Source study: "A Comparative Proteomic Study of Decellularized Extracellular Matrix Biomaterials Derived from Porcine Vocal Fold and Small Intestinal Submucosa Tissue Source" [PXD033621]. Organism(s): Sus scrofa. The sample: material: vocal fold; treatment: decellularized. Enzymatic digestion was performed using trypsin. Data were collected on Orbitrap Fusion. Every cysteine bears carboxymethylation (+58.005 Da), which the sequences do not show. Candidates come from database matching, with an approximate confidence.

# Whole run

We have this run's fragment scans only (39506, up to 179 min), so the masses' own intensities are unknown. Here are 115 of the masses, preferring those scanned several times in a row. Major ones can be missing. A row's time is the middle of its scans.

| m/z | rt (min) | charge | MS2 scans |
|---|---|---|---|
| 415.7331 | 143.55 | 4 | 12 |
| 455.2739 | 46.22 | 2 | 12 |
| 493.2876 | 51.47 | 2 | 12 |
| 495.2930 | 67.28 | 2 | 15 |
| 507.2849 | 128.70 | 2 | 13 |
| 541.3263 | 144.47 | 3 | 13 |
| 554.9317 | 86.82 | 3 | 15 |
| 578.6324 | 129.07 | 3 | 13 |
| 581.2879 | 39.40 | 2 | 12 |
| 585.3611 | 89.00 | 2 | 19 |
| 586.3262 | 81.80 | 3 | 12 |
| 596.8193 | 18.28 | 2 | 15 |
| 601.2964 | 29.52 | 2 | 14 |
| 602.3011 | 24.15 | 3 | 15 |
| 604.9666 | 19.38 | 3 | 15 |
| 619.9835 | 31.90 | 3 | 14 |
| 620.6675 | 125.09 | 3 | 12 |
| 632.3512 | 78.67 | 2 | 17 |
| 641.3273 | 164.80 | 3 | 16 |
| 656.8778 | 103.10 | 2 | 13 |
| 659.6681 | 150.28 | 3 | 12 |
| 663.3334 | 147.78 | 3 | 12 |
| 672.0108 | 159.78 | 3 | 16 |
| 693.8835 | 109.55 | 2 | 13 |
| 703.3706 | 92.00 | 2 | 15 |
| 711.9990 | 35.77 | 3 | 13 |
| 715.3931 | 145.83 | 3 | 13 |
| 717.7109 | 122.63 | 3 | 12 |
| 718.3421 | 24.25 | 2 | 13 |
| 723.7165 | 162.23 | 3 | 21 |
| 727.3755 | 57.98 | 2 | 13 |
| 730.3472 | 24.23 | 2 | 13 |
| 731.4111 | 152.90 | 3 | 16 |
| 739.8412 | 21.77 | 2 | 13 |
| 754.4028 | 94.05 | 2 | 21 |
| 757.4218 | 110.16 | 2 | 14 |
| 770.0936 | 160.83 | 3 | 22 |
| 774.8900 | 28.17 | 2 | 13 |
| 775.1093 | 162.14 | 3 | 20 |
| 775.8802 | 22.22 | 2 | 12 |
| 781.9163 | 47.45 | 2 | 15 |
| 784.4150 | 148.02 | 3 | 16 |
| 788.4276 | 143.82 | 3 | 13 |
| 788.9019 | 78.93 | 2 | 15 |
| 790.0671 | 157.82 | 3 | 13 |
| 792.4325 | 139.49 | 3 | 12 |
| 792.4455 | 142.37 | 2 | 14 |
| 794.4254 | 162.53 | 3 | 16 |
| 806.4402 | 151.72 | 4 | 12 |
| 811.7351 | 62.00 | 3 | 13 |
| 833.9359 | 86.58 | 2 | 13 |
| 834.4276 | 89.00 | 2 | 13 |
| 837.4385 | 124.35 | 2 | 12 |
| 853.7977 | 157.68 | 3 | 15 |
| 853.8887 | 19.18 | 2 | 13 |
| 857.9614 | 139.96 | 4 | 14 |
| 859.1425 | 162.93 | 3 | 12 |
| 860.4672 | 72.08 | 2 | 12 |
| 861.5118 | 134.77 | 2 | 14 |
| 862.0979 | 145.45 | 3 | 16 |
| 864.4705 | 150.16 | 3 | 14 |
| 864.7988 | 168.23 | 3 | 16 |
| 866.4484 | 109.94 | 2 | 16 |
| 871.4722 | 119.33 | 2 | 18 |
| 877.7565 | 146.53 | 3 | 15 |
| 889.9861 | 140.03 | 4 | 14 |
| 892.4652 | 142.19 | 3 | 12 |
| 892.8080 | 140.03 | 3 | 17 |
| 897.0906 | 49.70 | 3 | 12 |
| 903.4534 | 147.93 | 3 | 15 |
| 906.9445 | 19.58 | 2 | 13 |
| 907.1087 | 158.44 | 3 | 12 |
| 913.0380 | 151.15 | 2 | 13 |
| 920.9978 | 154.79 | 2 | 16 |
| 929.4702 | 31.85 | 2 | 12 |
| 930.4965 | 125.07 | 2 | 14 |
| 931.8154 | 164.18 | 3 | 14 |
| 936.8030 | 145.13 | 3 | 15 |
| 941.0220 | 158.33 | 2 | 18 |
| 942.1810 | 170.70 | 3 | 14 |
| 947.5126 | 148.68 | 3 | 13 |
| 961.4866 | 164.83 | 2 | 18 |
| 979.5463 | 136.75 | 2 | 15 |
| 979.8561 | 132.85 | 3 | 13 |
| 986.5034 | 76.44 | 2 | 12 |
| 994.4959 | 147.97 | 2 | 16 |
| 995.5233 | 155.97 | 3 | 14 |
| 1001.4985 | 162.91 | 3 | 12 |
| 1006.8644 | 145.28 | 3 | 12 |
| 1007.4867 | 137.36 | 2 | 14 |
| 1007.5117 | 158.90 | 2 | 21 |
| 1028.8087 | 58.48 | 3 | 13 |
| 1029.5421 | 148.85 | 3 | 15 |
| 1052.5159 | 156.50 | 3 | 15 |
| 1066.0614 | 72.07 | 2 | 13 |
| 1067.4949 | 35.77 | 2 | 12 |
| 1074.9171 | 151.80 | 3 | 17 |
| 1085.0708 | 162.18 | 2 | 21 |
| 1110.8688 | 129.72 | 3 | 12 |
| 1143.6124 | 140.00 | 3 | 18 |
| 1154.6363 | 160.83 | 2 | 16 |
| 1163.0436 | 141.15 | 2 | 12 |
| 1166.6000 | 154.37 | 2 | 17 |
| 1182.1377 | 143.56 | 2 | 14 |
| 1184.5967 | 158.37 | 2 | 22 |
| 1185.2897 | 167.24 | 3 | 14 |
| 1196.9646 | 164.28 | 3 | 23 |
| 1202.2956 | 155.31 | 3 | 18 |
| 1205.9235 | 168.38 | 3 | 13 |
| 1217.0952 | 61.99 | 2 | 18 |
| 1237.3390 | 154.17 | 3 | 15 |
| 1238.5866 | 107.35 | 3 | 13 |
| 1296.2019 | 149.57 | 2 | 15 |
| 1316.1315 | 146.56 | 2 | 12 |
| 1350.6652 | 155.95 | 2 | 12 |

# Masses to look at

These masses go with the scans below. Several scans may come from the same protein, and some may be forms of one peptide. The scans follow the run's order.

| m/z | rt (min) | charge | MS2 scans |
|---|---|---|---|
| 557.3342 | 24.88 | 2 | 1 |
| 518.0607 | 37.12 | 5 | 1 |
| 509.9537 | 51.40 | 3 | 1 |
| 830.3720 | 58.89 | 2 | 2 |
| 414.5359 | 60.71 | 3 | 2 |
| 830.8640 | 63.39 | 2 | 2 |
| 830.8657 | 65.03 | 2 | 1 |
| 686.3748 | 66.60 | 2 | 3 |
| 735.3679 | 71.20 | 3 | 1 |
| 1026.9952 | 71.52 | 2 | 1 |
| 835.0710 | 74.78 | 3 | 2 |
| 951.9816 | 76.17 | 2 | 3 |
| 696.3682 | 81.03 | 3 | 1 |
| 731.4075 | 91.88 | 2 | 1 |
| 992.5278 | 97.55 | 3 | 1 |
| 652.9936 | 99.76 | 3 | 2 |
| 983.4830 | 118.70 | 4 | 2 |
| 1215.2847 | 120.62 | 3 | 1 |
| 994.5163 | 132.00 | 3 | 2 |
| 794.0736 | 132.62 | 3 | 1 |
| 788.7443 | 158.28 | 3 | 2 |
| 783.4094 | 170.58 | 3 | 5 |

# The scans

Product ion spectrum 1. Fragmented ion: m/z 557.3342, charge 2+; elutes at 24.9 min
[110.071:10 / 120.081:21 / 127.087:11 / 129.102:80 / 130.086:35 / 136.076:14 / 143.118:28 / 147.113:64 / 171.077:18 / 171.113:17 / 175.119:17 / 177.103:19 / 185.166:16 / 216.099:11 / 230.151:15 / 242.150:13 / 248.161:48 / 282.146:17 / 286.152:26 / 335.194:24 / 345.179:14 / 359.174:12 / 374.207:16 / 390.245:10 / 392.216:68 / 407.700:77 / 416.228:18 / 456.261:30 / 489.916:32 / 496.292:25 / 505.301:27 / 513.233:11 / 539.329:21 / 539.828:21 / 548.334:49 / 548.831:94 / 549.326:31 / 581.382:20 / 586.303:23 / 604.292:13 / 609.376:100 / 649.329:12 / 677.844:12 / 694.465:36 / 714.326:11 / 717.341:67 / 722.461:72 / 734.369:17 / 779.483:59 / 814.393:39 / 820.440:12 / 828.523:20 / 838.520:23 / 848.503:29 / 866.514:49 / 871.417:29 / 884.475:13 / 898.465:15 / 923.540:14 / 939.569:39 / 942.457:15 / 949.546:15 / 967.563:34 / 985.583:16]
Labelled peaks:
- y1, 147.113
- y2, 248.161
- y3, 335.194
- y4, 392.216
- y5, 505.301
- y8, 828.523
- b2, 286.152
- b4, 496.292
- b5, 609.376
- b6, 722.461
- b7, 779.483
- b7++, 390.245
- b8, 866.514
- b9, 967.563
- y1-H2O, 129.102
- y1-NH3, 130.086
- y2-H2O, 230.151
- y4-H2O, 374.207
- b8-H2O, 848.503
- b9-H2O, 949.546
- a5, 581.382
- a6, 694.465
- a8, 838.520
- a9, 939.569
- parent-H2O++, 548.334
- IG-CO internal, 143.118
- IG internal, 171.113
Match: REPLLIGSTK
Probability: 99%

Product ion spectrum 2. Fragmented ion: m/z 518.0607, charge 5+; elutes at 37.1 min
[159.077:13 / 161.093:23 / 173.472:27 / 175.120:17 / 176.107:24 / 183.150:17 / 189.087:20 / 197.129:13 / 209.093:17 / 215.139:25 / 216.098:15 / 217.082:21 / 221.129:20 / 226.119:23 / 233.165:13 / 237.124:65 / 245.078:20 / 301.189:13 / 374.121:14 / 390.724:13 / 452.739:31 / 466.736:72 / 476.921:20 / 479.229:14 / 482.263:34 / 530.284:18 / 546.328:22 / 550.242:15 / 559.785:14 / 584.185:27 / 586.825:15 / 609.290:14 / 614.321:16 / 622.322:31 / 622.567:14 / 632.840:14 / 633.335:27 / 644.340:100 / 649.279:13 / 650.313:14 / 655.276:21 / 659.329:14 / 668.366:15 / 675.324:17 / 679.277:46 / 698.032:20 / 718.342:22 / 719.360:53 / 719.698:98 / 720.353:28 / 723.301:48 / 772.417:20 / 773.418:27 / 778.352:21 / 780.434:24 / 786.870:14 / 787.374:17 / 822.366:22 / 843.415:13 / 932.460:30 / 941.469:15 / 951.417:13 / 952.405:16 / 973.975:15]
Labelled peaks:
- y5, 546.328
- y7, 780.434
- y7++, 390.724
- y8, 941.469
- y12++, 718.342
- y12+++, 479.229
- y13++, 786.870
- y14++, 843.415
- y18+++, 719.360
- b2, 189.087
- y13-NH3++, 778.352
- a2, 161.093
- y18+++ M+1, 719.698
- y13++ M+1, 787.374
Match: TSNKPLM(ox)IIHHLDECPHSQALK
Probability: 90%

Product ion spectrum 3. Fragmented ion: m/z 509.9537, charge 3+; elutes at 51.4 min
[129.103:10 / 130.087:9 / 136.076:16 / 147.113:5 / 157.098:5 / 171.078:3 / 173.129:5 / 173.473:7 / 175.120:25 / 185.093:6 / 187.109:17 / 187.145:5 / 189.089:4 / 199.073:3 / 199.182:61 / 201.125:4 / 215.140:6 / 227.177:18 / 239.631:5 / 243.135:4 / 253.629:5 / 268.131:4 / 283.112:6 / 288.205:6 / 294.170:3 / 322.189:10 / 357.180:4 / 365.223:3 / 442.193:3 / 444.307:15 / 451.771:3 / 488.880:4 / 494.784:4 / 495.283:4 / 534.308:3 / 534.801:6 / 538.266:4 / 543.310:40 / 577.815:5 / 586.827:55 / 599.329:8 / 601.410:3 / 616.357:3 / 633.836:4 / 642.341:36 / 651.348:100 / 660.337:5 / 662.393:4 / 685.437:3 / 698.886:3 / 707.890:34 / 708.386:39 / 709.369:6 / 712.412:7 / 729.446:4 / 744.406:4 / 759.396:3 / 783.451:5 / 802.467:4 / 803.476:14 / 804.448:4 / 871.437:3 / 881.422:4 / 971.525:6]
Labelled peaks:
- y1, 175.120
- y3, 444.307
- y5, 616.357
- y6, 729.446
- y6++, 365.223
- y9++, 494.784
- y10++, 543.310
- y11++, 586.827
- y12++, 651.348
- y13++, 707.890
- b2, 227.177
- y5-NH3, 599.329
- y6-NH3, 712.412
- y7-NH3, 783.451
- y9-NH3, 971.525
- y10-H2O++, 534.308
- y10-NH3++, 534.801
- y11-H2O++, 577.815
- y12-H2O++, 642.341
- y13-H2O++, 698.886
- a2, 199.182
- SP-CO internal, 157.098
- ST-H2O internal, 171.078
- SP internal, 185.093
- ST internal, 189.089
- LE-CO internal, 215.140
- LE internal, 243.135
- PSTA internal, 357.180
- y9++ M+1, 495.283
- y13++ M+1, 708.386
Match: LLESPSTALGDIRR
Probability: 95%

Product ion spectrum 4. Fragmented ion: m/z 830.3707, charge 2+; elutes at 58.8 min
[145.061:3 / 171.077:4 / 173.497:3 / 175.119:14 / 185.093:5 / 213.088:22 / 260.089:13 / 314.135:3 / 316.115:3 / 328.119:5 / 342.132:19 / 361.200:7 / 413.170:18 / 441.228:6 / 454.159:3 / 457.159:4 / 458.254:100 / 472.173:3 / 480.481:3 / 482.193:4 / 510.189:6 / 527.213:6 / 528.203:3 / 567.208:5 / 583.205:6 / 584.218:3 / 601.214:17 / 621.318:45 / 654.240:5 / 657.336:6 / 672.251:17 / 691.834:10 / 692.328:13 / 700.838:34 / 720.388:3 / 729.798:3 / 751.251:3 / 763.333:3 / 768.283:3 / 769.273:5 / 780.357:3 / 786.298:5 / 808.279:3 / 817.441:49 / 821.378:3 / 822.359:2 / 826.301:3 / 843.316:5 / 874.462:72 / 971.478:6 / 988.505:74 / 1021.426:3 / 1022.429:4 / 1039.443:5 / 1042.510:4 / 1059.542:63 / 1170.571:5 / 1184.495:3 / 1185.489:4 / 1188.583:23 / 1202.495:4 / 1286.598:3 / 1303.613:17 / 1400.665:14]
Labelled peaks:
- y1, 175.119
- y2, 361.200
- y3, 458.254
- y4, 621.318
- y5, 720.388
- y6, 817.441
- y7, 874.462
- y8, 988.505
- y9, 1059.542
- y10, 1188.583
- y11, 1303.613
- y12, 1400.665
- y12++, 700.838
- b2, 145.061
- b3, 260.089
- b5, 472.173
- b6, 601.214
- b7, 672.251
- b8, 786.298
- b9, 843.316
- b11, 1039.443
- b12, 1202.495
- y3-NH3, 441.228
- y8-NH3, 971.478
- y9-NH3, 1042.510
- y10-H2O, 1170.571
- y11-NH3, 1286.598
- y12-H2O++, 691.834
- y12-NH3++, 692.328
- b5-H2O, 454.159
- b6-H2O, 583.205
- b7-H2O, 654.240
- b8-H2O, 768.283
- b8-NH3, 769.273
- b11-H2O, 1021.426
- b12-H2O, 1184.495
- parent-H2O++, 821.378
- DP-CO internal, 185.093
- DP internal, 213.088
- DEA internal, 316.115
- DPD internal, 328.119
- PDE internal, 342.132
- PDEA internal, 413.170
- DPDE internal, 457.159
- PDEAN internal, 527.213
- b12-H2O M+1, 1185.489
Match: SGDPDEANGPVYPWR
Probability: 99%

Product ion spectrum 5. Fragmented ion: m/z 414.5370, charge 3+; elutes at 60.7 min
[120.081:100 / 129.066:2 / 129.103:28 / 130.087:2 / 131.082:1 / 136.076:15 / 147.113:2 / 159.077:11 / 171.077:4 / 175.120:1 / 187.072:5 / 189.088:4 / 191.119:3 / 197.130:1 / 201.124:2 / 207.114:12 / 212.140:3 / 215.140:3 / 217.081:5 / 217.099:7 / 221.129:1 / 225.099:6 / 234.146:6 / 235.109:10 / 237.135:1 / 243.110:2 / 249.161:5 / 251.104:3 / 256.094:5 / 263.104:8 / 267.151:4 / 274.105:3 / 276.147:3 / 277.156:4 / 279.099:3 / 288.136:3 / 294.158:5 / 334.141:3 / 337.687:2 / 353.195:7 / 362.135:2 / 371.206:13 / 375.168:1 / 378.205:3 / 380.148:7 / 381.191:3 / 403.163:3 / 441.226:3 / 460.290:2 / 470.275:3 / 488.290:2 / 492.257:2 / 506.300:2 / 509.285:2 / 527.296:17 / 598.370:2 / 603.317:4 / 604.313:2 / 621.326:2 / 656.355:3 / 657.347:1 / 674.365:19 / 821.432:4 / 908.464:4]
Labelled peaks:
- y1, 147.113
- y2, 234.146
- y3, 371.206
- y4, 470.275
- y5, 527.296
- y6, 674.365
- y6++, 337.687
- y7, 821.432
- y8, 908.464
- b2, 263.104
- b3, 334.141
- y1-H2O, 129.103
- y1-NH3, 130.087
- y3-H2O, 353.195
- y5-H2O, 509.285
- y6-H2O, 656.355
- b4-H2O, 403.163
- a2, 235.109
- AS-CO internal, 131.082
- AS internal, 159.077
- DA internal, 187.072
- HS internal, 225.099
- VH internal, 237.135
- DAS-H2O internal, 256.094
- DAS internal, 274.105
- GVH internal, 294.158
- GVHS internal, 381.191
- FGVH internal, 441.226
- immonium F, 120.081
Match: FDASFFGVHSK
Probability: 99%

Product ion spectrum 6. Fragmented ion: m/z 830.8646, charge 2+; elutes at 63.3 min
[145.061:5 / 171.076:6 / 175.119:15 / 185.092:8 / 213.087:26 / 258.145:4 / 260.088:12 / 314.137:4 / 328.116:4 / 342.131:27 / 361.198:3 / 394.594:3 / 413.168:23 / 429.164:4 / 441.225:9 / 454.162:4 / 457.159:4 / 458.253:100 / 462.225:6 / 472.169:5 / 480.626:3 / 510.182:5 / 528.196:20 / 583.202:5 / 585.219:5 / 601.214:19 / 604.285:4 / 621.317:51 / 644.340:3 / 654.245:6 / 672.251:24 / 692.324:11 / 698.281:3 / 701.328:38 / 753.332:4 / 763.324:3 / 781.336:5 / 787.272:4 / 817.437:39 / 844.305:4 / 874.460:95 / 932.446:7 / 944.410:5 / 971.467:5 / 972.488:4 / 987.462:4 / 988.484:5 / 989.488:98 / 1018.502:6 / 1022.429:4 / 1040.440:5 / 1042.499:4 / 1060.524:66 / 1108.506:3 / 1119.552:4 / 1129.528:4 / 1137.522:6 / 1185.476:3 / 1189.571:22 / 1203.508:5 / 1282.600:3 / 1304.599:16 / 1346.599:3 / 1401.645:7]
Against scan 4, this peptide measures about 0.99 Da heavier. The peaks in common include that scan's b6, b7, y1, y2, y3, y4, y6 and y7. Shifted by that mass: that scan's b8 to 787.272, b9 to 844.305, y8 to 989.488, y9 to 1060.524, y10 to 1189.571.
Labelled peaks:
- y1, 175.119
- y2, 361.198
- y3, 458.253
- y4, 621.317
- y6, 817.437
- y7, 874.460
- y8, 989.488
- y9, 1060.524
- y10, 1189.571
- y11, 1304.599
- y12, 1401.645
- y12++, 701.328
- b2, 145.061
- b3, 260.088
- b5, 472.169
- b6, 601.214
- b7, 672.251
- b8, 787.272
- b9, 844.305
- y3-NH3, 441.225
- y4-NH3, 604.285
- y12-H2O++, 692.324
- b5-H2O, 454.162
- b6-H2O, 583.202
- b7-H2O, 654.245
- b12-H2O, 1185.476
- DP-CO internal, 185.092
- DP internal, 213.087
- DPD internal, 328.116
- PDE internal, 342.131
- PDEA internal, 413.168
- DPDE internal, 457.159
- PDEAN(deam) internal, 528.196
- PDEAN(deam)G internal, 585.219
Match: SGDPDEAN(deam)GPVYPWR
Probability: 99%

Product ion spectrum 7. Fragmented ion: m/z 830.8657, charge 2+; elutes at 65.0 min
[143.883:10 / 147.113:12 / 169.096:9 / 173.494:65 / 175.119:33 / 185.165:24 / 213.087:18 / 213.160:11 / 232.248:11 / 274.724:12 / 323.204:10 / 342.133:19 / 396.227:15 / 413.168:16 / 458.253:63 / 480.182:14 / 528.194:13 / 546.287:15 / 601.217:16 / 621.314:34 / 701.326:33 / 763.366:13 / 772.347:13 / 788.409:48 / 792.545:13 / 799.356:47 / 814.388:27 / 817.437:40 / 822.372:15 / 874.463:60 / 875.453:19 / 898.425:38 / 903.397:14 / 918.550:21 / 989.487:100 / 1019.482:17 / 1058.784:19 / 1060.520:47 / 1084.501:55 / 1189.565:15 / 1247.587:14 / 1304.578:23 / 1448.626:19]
Same precursor as scan 6, but 2 min later. Shared peaks include that scan's y3, y4, y6, y7, y8, y9, y10 and y12++.
Labelled peaks:
- y1, 175.119
- y3, 458.253
- y4, 621.314
- y6, 817.437
- y7, 874.463
- y8, 989.487
- y9, 1060.520
- y10, 1189.565
- y12++, 701.326
- b6, 601.217
- DP internal, 213.087
- PDE internal, 342.133
- PDEA internal, 413.168
- PDEAN(deam) internal, 528.194
Match: SGDPDEAN(deam)GPVYPWR
Probability: 99%

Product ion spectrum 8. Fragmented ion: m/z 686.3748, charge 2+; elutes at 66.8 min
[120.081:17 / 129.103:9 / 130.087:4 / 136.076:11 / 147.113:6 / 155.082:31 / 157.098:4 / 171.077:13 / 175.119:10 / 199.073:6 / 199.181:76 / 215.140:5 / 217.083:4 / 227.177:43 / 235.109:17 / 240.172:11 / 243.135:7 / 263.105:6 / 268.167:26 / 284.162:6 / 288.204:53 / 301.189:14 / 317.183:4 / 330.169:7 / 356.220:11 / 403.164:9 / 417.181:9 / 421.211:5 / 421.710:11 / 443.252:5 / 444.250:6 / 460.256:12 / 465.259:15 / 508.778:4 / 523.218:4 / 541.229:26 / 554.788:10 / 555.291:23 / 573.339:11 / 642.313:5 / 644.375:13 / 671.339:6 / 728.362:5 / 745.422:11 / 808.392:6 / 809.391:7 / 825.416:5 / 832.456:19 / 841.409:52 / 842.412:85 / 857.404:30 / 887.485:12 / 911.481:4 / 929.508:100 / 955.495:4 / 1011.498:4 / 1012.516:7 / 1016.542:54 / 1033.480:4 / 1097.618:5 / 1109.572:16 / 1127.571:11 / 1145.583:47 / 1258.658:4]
Against scan 3, this peptide measures about 156.10 Da lighter. Recurring here: that scan's b2 and y1. Moved by the same mass, divided by the ion's charge: scan 3's y3 to 288.204 (y2 here), y5 to 460.256 (y4 here), y6 to 573.339 (y5 here), y10++ to 465.259 (y9++ here), y11++ to 508.778 (y10++ here).
Labelled peaks:
- y1, 175.119
- y2, 288.204
- y4, 460.256
- y5, 573.339
- y6, 644.375
- y7, 745.422
- y8, 832.456
- y9, 929.508
- y9++, 465.259
- y10, 1016.542
- y10++, 508.778
- y11, 1145.583
- y12, 1258.658
- b2, 227.177
- b3, 356.220
- b4, 443.252
- y11-H2O, 1127.571
- a2, 199.181
- ES-H2O internal, 199.073
- LE-CO internal, 215.140
- ES internal, 217.083
- LE internal, 243.135
- LES internal, 330.169
Match: LLESPSTALGDIR
Probability: 99%

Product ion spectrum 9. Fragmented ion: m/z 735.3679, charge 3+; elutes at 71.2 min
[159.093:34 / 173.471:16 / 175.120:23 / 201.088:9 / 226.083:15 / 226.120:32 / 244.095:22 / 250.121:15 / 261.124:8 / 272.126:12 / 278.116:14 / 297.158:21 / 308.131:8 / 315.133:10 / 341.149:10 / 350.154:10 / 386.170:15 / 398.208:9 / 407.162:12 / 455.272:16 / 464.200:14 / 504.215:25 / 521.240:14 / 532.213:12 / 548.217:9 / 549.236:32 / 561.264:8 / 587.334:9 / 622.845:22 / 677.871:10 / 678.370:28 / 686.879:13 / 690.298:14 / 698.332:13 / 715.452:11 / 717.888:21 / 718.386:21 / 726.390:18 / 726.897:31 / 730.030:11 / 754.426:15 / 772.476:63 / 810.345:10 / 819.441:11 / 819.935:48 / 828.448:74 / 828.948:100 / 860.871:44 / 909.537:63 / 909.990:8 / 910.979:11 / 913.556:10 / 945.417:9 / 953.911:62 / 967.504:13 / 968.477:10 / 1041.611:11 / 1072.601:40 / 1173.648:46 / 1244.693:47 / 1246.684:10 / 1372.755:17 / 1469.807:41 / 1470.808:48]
Labelled peaks:
- y1, 175.120
- y6, 715.452
- y7, 772.476
- y8, 909.537
- y8++, 455.272
- y9, 1072.601
- y10, 1173.648
- y10++, 587.334
- y11, 1244.693
- y11++, 622.845
- y12, 1372.755
- y12++, 686.879
- y13, 1469.807
- y14++, 828.448
- y15++, 909.990
- b3, 272.126
- b4, 386.170
- b5, 549.236
- y12-H2O++, 677.871
- y12-NH3++, 678.370
- y13-H2O++, 726.390
- y13-NH3++, 726.897
- y14-H2O++, 819.441
- y14-NH3++, 819.935
- b5-NH3, 532.213
- a5, 521.240
- AE internal, 201.088
- EN-H2O internal, 226.083
- PQ internal, 226.120
- EN internal, 244.095
- NY-CO internal, 250.121
- NY internal, 278.116
- PQA internal, 297.158
- AEN internal, 315.133
- YW internal, 350.154
- PQAT internal, 398.208
- ENY internal, 407.162
- NYW internal, 464.200
- PQATYH internal, 698.332
- immonium W, 159.093
- y14++ M+1, 828.948
- y13 M+1, 1470.808
Match: AAENYWPQATYHGNVTLLR
Probability: 99%

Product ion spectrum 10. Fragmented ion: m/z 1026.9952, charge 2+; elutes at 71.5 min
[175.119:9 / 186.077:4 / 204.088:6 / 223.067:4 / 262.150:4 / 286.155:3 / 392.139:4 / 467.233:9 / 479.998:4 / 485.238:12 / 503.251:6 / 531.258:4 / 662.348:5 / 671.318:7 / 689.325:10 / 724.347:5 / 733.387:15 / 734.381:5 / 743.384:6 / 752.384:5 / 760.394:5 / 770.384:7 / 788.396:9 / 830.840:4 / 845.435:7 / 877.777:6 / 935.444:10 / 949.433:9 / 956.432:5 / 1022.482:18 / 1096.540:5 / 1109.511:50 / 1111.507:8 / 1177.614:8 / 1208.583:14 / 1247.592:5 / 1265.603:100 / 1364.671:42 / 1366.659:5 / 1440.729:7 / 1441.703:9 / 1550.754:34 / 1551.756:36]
Labelled peaks:
- y1, 175.119
- y2, 262.150
- y6, 662.348
- y7, 733.387
- y9, 935.444
- y10, 1022.482
- y11, 1109.511
- y12, 1208.583
- y13, 1265.603
- y14, 1364.671
- y15, 1550.754
- b6, 503.251
- b7, 689.325
- b8, 788.396
- y13-H2O, 1247.592
- b6-H2O, 485.238
- b7-H2O, 671.318
- b8-H2O, 770.384
- VW internal, 286.155
- y15 M+1, 1551.756
Match: GTSTGVWVGVSSSDASEALSR
Probability: 99%

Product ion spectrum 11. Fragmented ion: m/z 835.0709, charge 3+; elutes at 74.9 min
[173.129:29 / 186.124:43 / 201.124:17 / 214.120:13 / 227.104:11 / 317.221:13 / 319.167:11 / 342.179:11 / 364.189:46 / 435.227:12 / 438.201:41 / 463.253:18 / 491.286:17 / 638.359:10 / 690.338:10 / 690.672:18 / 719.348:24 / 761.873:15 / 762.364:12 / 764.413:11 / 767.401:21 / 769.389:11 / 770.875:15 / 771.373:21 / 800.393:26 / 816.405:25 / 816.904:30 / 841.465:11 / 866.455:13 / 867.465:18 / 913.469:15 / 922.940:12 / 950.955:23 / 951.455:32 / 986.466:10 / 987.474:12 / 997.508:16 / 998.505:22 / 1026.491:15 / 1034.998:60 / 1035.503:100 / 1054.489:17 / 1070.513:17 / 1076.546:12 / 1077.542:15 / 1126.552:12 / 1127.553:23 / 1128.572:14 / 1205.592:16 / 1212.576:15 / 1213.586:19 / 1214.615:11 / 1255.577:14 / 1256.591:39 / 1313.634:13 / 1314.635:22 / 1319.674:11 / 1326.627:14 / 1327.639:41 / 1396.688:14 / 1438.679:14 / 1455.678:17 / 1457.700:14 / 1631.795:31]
Labelled peaks:
- y5, 463.253
- y8, 800.393
- y9, 913.469
- y10, 1076.546
- y11, 1205.592
- y15, 1631.795
- y15++, 816.405
- y18++, 950.955
- y19++, 986.466
- y20++, 1034.998
- y21++, 1070.513
- b2, 201.124
- b3, 364.189
- b4, 435.227
- y20-NH3++, 1026.491
- b10-H2O, 951.455
- a2, 173.129
- PAGPD internal, 438.201
- y15++ M+1, 816.904
- y20++ M+1, 1035.503
- y10 M+1, 1077.542
Match: SLYAPAGPDPESLEYIEAHGTGTK
Probability: 90%
Likely co-fragmented peptide: NVQAEEMVEFSSGLK (2+, m/z 834.40): b2 214.120, y3 317.221, b3 342.179, y5 491.286, y7 767.401, y9 997.508, y10 1126.552, y12 1326.627

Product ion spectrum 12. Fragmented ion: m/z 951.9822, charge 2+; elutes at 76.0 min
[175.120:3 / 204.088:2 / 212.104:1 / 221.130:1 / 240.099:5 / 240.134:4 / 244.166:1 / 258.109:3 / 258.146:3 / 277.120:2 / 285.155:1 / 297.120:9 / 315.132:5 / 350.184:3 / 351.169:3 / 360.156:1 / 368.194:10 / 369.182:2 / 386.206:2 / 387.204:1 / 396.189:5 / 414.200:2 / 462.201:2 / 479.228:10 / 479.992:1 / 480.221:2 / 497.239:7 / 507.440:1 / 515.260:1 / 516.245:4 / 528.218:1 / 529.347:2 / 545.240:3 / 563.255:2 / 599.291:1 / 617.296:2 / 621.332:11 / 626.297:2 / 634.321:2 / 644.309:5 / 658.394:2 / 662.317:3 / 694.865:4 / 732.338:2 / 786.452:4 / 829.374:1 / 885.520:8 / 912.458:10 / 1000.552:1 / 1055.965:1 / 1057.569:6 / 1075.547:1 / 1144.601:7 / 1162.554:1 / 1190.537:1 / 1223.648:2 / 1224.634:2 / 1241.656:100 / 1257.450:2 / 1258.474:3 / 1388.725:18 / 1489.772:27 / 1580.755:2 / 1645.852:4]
Labelled peaks:
- y1, 175.120
- y4, 529.347
- y5, 658.394
- y6, 786.452
- y7, 885.520
- y8, 1000.552
- y9, 1057.569
- y10, 1144.601
- y11, 1241.656
- y11++, 621.332
- y12, 1388.725
- y12++, 694.865
- y13, 1489.772
- y15, 1645.852
- b2, 258.109
- b3, 315.132
- b4, 414.200
- b6, 662.317
- y11-H2O, 1223.648
- y11-NH3, 1224.634
- b2-H2O, 240.099
- b3-H2O, 297.120
- b4-H2O, 396.189
- b5-H2O, 497.239
- b6-H2O, 644.309
- b8-NH3, 829.374
- a4, 386.206
- a6, 634.321
- GVT-H2O internal, 240.134
- GVT internal, 258.146
- QGV internal, 285.155
Match: EQGVTFPSGDVQEQLIR
Probability: 99%

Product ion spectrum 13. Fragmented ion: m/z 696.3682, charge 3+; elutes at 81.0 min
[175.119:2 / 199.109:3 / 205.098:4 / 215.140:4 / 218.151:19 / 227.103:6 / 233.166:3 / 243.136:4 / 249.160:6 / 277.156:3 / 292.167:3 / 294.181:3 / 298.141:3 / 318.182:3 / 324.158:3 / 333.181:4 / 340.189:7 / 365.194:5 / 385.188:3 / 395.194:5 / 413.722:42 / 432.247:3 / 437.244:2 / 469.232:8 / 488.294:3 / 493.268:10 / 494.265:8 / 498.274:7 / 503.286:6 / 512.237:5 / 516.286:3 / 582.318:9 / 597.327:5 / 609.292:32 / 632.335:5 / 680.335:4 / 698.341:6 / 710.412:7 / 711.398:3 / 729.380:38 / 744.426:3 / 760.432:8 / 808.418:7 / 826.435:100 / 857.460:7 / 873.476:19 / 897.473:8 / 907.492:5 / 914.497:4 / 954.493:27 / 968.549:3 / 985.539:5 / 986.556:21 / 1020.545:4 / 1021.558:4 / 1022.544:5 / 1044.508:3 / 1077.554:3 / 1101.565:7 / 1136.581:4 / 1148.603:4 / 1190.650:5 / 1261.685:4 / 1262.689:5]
Labelled peaks:
- y2, 218.151
- y3, 333.181
- y4, 432.247
- y5, 503.286
- y6, 632.335
- y7, 729.380
- y7++, 365.194
- y8, 826.435
- y8++, 413.722
- y9, 897.473
- y10, 954.493
- y11, 1101.565
- b2, 277.156
- b6, 744.426
- b7, 873.476
- b7++, 437.244
- b8, 986.556
- b10, 1190.650
- b11, 1261.685
- y8-H2O, 808.418
- y10-NH3++, 469.232
- b8-H2O, 968.549
- a2, 249.160
- PE-CO internal, 199.109
- FG internal, 205.098
- EL-CO internal, 215.140
- PE internal, 227.103
- EL internal, 243.136
- YK internal, 292.167
- PEA internal, 298.141
- LFG internal, 318.182
- PPE internal, 324.158
- PEL internal, 340.189
- APPE internal, 395.194
- PPEAV internal, 494.265
- PEAVD internal, 512.237
- PELEL internal, 582.318
- PPEAVD internal, 609.292
- b11 M+1, 1262.689
Match: IYKPELELFGAPPEAVDAK
Probability: 90%

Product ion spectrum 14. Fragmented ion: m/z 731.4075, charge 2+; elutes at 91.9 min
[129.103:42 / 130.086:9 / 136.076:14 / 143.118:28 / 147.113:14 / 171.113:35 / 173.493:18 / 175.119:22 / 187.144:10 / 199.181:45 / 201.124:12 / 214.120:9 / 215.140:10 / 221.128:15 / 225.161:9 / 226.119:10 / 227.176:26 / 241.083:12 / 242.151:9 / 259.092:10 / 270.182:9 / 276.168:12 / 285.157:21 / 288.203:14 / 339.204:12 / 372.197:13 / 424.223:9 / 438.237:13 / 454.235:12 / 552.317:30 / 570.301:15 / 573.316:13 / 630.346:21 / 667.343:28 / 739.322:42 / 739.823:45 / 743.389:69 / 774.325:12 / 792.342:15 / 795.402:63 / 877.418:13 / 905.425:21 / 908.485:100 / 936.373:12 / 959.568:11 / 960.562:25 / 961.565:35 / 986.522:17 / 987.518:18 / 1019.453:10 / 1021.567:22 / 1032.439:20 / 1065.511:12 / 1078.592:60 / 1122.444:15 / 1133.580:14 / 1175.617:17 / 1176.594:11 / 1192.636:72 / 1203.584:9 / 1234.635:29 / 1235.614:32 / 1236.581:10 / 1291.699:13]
Labelled peaks:
- y1, 175.119
- y2, 276.168
- y4, 552.317
- y5, 667.343
- y6, 795.402
- y7, 908.485
- y8, 1021.567
- y9, 1078.592
- y10, 1192.636
- y11, 1291.699
- b2, 171.113
- b3, 270.182
- y10-NH3, 1175.617
- b5-NH3, 424.223
- a2, 143.118
- AVN internal, 285.157
- immonium Y, 136.076
Match: VAVNGLLQDYLTR
Probability: 99%

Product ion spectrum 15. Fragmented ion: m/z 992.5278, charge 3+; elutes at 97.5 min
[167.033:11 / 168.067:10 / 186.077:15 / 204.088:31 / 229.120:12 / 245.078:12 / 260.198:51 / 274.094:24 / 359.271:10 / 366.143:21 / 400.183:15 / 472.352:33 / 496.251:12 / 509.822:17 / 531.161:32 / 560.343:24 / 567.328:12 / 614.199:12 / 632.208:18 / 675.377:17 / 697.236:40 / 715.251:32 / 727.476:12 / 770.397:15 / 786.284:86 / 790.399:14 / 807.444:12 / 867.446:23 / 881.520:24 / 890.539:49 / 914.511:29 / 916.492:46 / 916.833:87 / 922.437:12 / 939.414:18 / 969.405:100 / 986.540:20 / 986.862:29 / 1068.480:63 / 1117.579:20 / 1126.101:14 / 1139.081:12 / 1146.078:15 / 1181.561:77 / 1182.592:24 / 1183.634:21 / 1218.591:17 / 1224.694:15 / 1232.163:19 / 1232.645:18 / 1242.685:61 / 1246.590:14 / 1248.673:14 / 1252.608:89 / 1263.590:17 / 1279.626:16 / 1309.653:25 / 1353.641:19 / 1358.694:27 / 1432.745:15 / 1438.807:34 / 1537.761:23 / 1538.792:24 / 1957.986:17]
Labelled peaks:
- y2, 260.198
- y3, 359.271
- y4, 472.352
- y8, 890.539
- y9++, 509.822
- y10++, 567.328
- y11, 1248.673
- y14, 1537.761
- y16++, 867.446
- y20++, 1126.101
- y22++, 1232.163
- y25+++, 916.492
- b2, 229.120
- b4, 400.183
- b8, 881.520
- b11, 1242.685
- b13, 1438.807
- b18, 1957.986
- b23++, 1252.608
- b25++, 1358.694
- y13-H2O, 1432.745
- y20-NH3++, 1117.579
- b11-H2O, 1224.694
- parent-H2O+++, 986.540
- parent-NH3+++, 986.862
- y25+++ M+1, 916.833
Match: IDGNLVIRPYTPVSSDDDKGFVDLVIK
Probability: 99%

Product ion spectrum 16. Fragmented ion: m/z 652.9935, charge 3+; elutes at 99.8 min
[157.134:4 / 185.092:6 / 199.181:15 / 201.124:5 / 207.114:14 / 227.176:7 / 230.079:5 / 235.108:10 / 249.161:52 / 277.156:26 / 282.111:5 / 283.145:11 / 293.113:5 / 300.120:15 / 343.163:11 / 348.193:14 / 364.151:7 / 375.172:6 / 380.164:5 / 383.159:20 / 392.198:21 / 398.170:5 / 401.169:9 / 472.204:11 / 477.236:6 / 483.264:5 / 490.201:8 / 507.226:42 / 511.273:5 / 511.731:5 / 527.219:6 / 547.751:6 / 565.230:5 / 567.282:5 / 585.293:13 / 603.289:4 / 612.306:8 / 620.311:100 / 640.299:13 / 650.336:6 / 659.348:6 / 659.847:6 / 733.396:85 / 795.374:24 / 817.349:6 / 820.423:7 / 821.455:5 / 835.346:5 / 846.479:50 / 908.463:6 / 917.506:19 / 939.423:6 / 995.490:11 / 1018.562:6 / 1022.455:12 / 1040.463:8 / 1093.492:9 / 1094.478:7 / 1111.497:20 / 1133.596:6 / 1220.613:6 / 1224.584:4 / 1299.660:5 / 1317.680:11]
Labelled peaks:
- y3, 392.198
- y4, 507.226
- y5, 620.311
- y6, 733.396
- y7, 846.479
- y9, 1018.562
- y10, 1133.596
- y12, 1317.680
- y12++, 659.348
- b2, 277.156
- b3, 348.193
- b5, 640.299
- b8, 939.423
- b9, 1040.463
- b10, 1111.497
- b11, 1224.584
- y3-NH3, 375.172
- y4-NH3, 490.201
- y5-NH3, 603.289
- y12-H2O, 1299.660
- y12-H2O++, 650.336
- b9-H2O, 1022.455
- b10-H2O, 1093.492
- a2, 249.161
- a5, 612.306
- PS internal, 185.092
- LL-CO internal, 199.181
- YA-CO internal, 207.114
- LL internal, 227.176
- DN internal, 230.079
- YA internal, 235.108
- PSD-H2O internal, 282.111
- YE internal, 293.113
- PSD internal, 300.120
- LDN internal, 343.163
- AYE internal, 364.151
- YAY internal, 398.170
- PSDT internal, 401.169
- PSDTA internal, 472.204
- YAYE internal, 527.219
- PSDTAL internal, 585.293
- y12++ M+1, 659.847
Match: LYAYEPSDTALLLDNMK
Probability: 99%

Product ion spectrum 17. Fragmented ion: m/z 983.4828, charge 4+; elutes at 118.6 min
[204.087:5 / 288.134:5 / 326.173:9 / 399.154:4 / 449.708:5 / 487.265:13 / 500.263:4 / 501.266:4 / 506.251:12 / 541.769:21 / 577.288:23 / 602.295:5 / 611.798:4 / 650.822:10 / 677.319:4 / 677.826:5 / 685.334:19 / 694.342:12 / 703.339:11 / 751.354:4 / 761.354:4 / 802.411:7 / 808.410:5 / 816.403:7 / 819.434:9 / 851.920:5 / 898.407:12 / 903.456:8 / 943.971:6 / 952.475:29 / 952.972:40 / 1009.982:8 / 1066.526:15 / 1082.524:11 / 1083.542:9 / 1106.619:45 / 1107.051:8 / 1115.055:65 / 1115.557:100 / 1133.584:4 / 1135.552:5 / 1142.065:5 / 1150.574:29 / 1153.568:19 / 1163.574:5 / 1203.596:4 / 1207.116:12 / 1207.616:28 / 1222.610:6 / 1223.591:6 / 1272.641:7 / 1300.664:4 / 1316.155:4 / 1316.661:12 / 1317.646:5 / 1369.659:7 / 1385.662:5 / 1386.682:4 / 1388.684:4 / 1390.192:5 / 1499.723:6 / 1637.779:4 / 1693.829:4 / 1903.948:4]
Labelled peaks:
- y4, 487.265
- y5, 602.295
- y6, 703.339
- y7, 802.411
- y8, 903.456
- y9, 1066.526
- y11, 1222.610
- y12, 1385.662
- y13, 1499.723
- y17, 1903.948
- y17++, 952.475
- y18++, 1009.982
- y20++, 1115.055
- y21++, 1150.574
- y22++, 1207.116
- y23++, 1272.641
- y24++, 1316.155
- b5, 500.263
- b9, 898.407
- b9++, 449.708
- b10++, 506.251
- b11, 1082.524
- b11++, 541.769
- b12, 1153.568
- b12++, 577.288
- b13++, 650.822
- b14++, 694.342
- b16++, 816.403
- b17++, 851.920
- y6-H2O, 685.334
- y21-NH3++, 1142.065
- b12-H2O, 1135.552
- b14-H2O, 1369.659
- b24-H2O++, 1207.616
- PLD internal, 326.173
- PADD internal, 399.154
- y17++ M+1, 952.972
- y20++ M+1, 1115.557
Match: HPPPAPADDLAAFSMLAPLDPLGHNYGVYTVTDQSPR
Probability: 99%

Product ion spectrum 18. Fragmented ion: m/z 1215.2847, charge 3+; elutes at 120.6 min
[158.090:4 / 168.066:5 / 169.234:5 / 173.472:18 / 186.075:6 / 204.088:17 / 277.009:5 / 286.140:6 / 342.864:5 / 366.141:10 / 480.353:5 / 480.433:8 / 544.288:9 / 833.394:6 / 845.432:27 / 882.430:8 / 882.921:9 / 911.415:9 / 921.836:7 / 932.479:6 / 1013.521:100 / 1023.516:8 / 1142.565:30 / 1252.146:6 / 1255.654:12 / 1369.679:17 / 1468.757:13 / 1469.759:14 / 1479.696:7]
Labelled peaks:
- y5, 544.288
- y8, 845.432
- y10, 1013.521
- y11, 1142.565
- y12, 1255.654
- y13, 1369.679
- y14, 1468.757
- b8, 911.415
- b16++, 882.430
- y1-NH3, 158.090
- VEG internal, 286.140
- y14 M+1, 1469.759
Match: AYANDKFTPNEQVEGVVVTLVNLEPAPGFSANPR
Probability: 90%

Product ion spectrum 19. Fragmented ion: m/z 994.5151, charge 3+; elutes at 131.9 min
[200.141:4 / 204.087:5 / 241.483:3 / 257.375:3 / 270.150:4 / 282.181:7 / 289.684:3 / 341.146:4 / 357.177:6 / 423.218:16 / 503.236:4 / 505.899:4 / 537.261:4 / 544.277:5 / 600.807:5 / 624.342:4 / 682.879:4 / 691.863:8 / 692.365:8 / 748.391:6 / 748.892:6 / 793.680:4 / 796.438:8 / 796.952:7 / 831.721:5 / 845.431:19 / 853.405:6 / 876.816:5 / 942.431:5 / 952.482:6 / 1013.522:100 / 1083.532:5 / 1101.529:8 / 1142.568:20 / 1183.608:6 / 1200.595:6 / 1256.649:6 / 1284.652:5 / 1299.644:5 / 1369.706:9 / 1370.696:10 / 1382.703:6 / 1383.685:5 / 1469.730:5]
Compared with scan 18, the neutral mass is about 662.31 Da lighter. The peaks in common include scan 18's y8, y10, y11 and y13.
Labelled peaks:
- y8, 845.431
- y8++, 423.218
- y10, 1013.522
- y11, 1142.568
- y13, 1369.706
- b10, 1101.529
- b11, 1200.595
- b10-H2O, 1083.532
- b13-H2O, 1382.703
- b13-NH3, 1383.685
- PNE internal, 341.146
- EQV internal, 357.177
Match: FTPNEQVEGVVVTLVNLEPAPGFSANPR
Probability: 90%

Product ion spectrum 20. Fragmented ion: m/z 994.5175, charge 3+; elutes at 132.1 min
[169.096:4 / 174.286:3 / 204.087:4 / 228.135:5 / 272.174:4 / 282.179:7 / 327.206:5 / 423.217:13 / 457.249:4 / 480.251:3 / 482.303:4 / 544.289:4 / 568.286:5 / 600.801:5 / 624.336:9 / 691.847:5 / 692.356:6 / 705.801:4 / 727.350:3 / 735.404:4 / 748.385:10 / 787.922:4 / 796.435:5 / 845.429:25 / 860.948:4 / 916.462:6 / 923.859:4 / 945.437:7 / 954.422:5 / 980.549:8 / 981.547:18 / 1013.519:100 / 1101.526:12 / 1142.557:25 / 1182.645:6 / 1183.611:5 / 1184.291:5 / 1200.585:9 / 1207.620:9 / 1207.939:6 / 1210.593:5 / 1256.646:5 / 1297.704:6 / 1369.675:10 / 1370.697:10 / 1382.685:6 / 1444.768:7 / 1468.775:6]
Same precursor as scan 19 and at about the same time. The peaks in common include that scan's b10, b11, y8, y8++, y10 and y11.
Labelled peaks:
- y2, 272.174
- y4, 457.249
- y5, 544.289
- y7, 748.385
- y8, 845.429
- y8++, 423.217
- y9, 916.462
- y10, 1013.519
- y11, 1142.557
- y13, 1369.675
- y14, 1468.775
- b8, 945.437
- b10, 1101.526
- b11, 1200.585
- y19-H2O++, 981.547
- b13-H2O, 1382.685
- PA internal, 169.096
- QV internal, 228.135
- LVN internal, 327.206
Match: FTPNEQVEGVVVTLVNLEPAPGFSANPR
Probability: 90%

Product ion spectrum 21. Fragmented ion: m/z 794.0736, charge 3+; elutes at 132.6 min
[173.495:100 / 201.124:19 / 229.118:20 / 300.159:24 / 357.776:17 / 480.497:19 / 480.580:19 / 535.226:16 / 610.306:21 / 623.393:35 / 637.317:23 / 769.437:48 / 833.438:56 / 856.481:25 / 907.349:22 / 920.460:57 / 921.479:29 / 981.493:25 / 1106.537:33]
Labelled peaks:
- y5, 637.317
- y7, 833.438
- y8, 920.460
- b2, 229.118
- b3, 300.159
- b10, 1106.537
- y7-CH4SO, 769.437
- a2, 201.124
Match: DLAFVGM(ox)LNEIAAVSPVAM(ox)PFR
Probability: 90%

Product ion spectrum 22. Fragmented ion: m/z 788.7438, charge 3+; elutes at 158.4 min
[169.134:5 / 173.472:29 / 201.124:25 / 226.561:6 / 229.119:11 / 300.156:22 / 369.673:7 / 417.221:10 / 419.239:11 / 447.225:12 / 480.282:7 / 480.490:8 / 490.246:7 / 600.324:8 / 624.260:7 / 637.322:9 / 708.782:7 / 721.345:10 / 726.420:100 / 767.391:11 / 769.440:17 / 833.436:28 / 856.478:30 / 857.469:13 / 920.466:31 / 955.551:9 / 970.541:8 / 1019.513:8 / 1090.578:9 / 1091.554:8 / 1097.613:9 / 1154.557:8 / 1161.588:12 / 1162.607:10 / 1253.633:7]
Against scan 21, the neutral mass is about 15.99 Da lighter. Shared peaks include scan 21's b2, b3, y5, y7 and y8.
Labelled peaks:
- y3, 419.239
- y5, 637.322
- y7, 833.436
- y7++, 417.221
- y8, 920.466
- y10, 1090.578
- b2, 229.119
- b3, 300.156
- b4, 447.225
- y7-CH4SO, 769.440
- y11-CH4SO, 1097.613
- a2, 201.124
Match: DLAFVGMLNEIAAVSPVAM(ox)PFR
Probability: 90%

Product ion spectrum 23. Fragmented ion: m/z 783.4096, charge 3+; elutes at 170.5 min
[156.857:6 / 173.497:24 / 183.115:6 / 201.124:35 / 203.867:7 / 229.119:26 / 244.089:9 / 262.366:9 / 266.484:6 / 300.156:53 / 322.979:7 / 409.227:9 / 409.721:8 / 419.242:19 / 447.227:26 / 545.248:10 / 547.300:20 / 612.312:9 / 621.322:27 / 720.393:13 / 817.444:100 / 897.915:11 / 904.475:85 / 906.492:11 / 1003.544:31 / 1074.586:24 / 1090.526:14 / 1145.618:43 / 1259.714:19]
Against scan 22, this peptide measures about 16.00 Da lighter. Shared peaks include scan 22's b2, b3, b4 and y3. Moved by the same mass, divided by the ion's charge: that scan's y5 to 621.322, y7 to 817.444, y7++ to 409.227, y8 to 904.475, y10 to 1074.586.
Labelled peaks:
- y3, 419.242
- y5, 621.322
- y6, 720.393
- y7, 817.444
- y7++, 409.227
- y8, 904.475
- y9, 1003.544
- y10, 1074.586
- y11, 1145.618
- b2, 229.119
- b3, 300.156
- b4, 447.227
- b10, 1090.526
- a2, 201.124
Match: DLAFVGMLNEIAAVSPVAMPFR
Probability: 99%

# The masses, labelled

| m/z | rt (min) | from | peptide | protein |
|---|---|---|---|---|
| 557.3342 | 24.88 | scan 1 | REPLLIGSTK | Fatty acid synthase (A0A4X1U8L3) |
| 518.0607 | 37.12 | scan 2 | TSNKPLM(ox)IIHHLDECPHSQALK | AGR2 |
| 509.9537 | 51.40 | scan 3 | LLESPSTALGDIRR | CILP2 |
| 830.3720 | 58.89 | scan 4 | SGDPDEANGPVYPWR | CILP2 |
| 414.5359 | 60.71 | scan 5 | FDASFFGVHSK | Fatty acid synthase (A0A4X1U8L3) |
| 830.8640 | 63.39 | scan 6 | SGDPDEAN(deam)GPVYPWR | CILP2 |
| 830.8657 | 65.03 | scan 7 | SGDPDEAN(deam)GPVYPWR | CILP2 |
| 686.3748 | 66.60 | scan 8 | LLESPSTALGDIR | CILP2 |
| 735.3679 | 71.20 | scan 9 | AAENYWPQATYHGNVTLLR | Fatty acid synthase (A0A4X1U8L3) |
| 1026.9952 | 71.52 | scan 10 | GTSTGVWVGVSSSDASEALSR | Fatty acid synthase (A0A4X1U8L3) |
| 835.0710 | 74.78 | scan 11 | SLYAPAGPDPESLEYIEAHGTGTK | Fatty acid synthase (A0A4X1U8L3) |
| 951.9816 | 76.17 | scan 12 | EQGVTFPSGDVQEQLIR | Fatty acid synthase (A0A4X1U8L3) |
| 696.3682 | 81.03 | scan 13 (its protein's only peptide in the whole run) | IYKPELELFGAPPEAVDAK | SCGB1D1 (rests on one peptide) |
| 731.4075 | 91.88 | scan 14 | VAVNGLLQDYLTR | CILP2 |
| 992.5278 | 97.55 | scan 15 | IDGNLVIRPYTPVSSDDDKGFVDLVIK | CYB5R3 |
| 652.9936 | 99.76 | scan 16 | LYAYEPSDTALLLDNMK | AGR2 |
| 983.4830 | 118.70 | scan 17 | HPPPAPADDLAAFSMLAPLDPLGHNYGVYTVTDQSPR | CILP2 |
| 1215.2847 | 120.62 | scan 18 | AYANDKFTPNEQVEGVVVTLVNLEPAPGFSANPR | CILP2 |
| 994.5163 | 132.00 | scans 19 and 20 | FTPNEQVEGVVVTLVNLEPAPGFSANPR | CILP2 |
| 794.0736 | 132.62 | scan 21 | DLAFVGM(ox)LNEIAAVSPVAM(ox)PFR | Fatty acid synthase (A0A4X1U8L3) |
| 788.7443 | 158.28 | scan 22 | DLAFVGMLNEIAAVSPVAM(ox)PFR | Fatty acid synthase (A0A4X1U8L3) |
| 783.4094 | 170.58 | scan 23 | DLAFVGMLNEIAAVSPVAMPFR | Fatty acid synthase (A0A4X1U8L3) |

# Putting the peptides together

- Scans 1, 5, 9, 10, 11, 12, 21, 22 and 23: 7 peptides of Fatty acid synthase (A0A4X1U8L3). These scans cover residues 60-70, 102-122, 258-298, 317-326, 447-468 and 2458-2476 of its 2540 residues.
- Scans 2 and 16: 2 peptides of Anterior gradient 2, protein disulphide isomerase family member (AGR2, A0A8W4FA10). These scans cover residues 67-88 and 149-165 of its 213 residues.
- Scans 3, 4, 6, 7, 8, 14, 17, 18, 19 and 20: 7 peptides of Cartilage intermediate layer protein 2 (CILP2, A0A8D1AJD5). These scans cover residues 750-783, 875-889, 1028-1077 and 1125-1138 of its 1163 residues.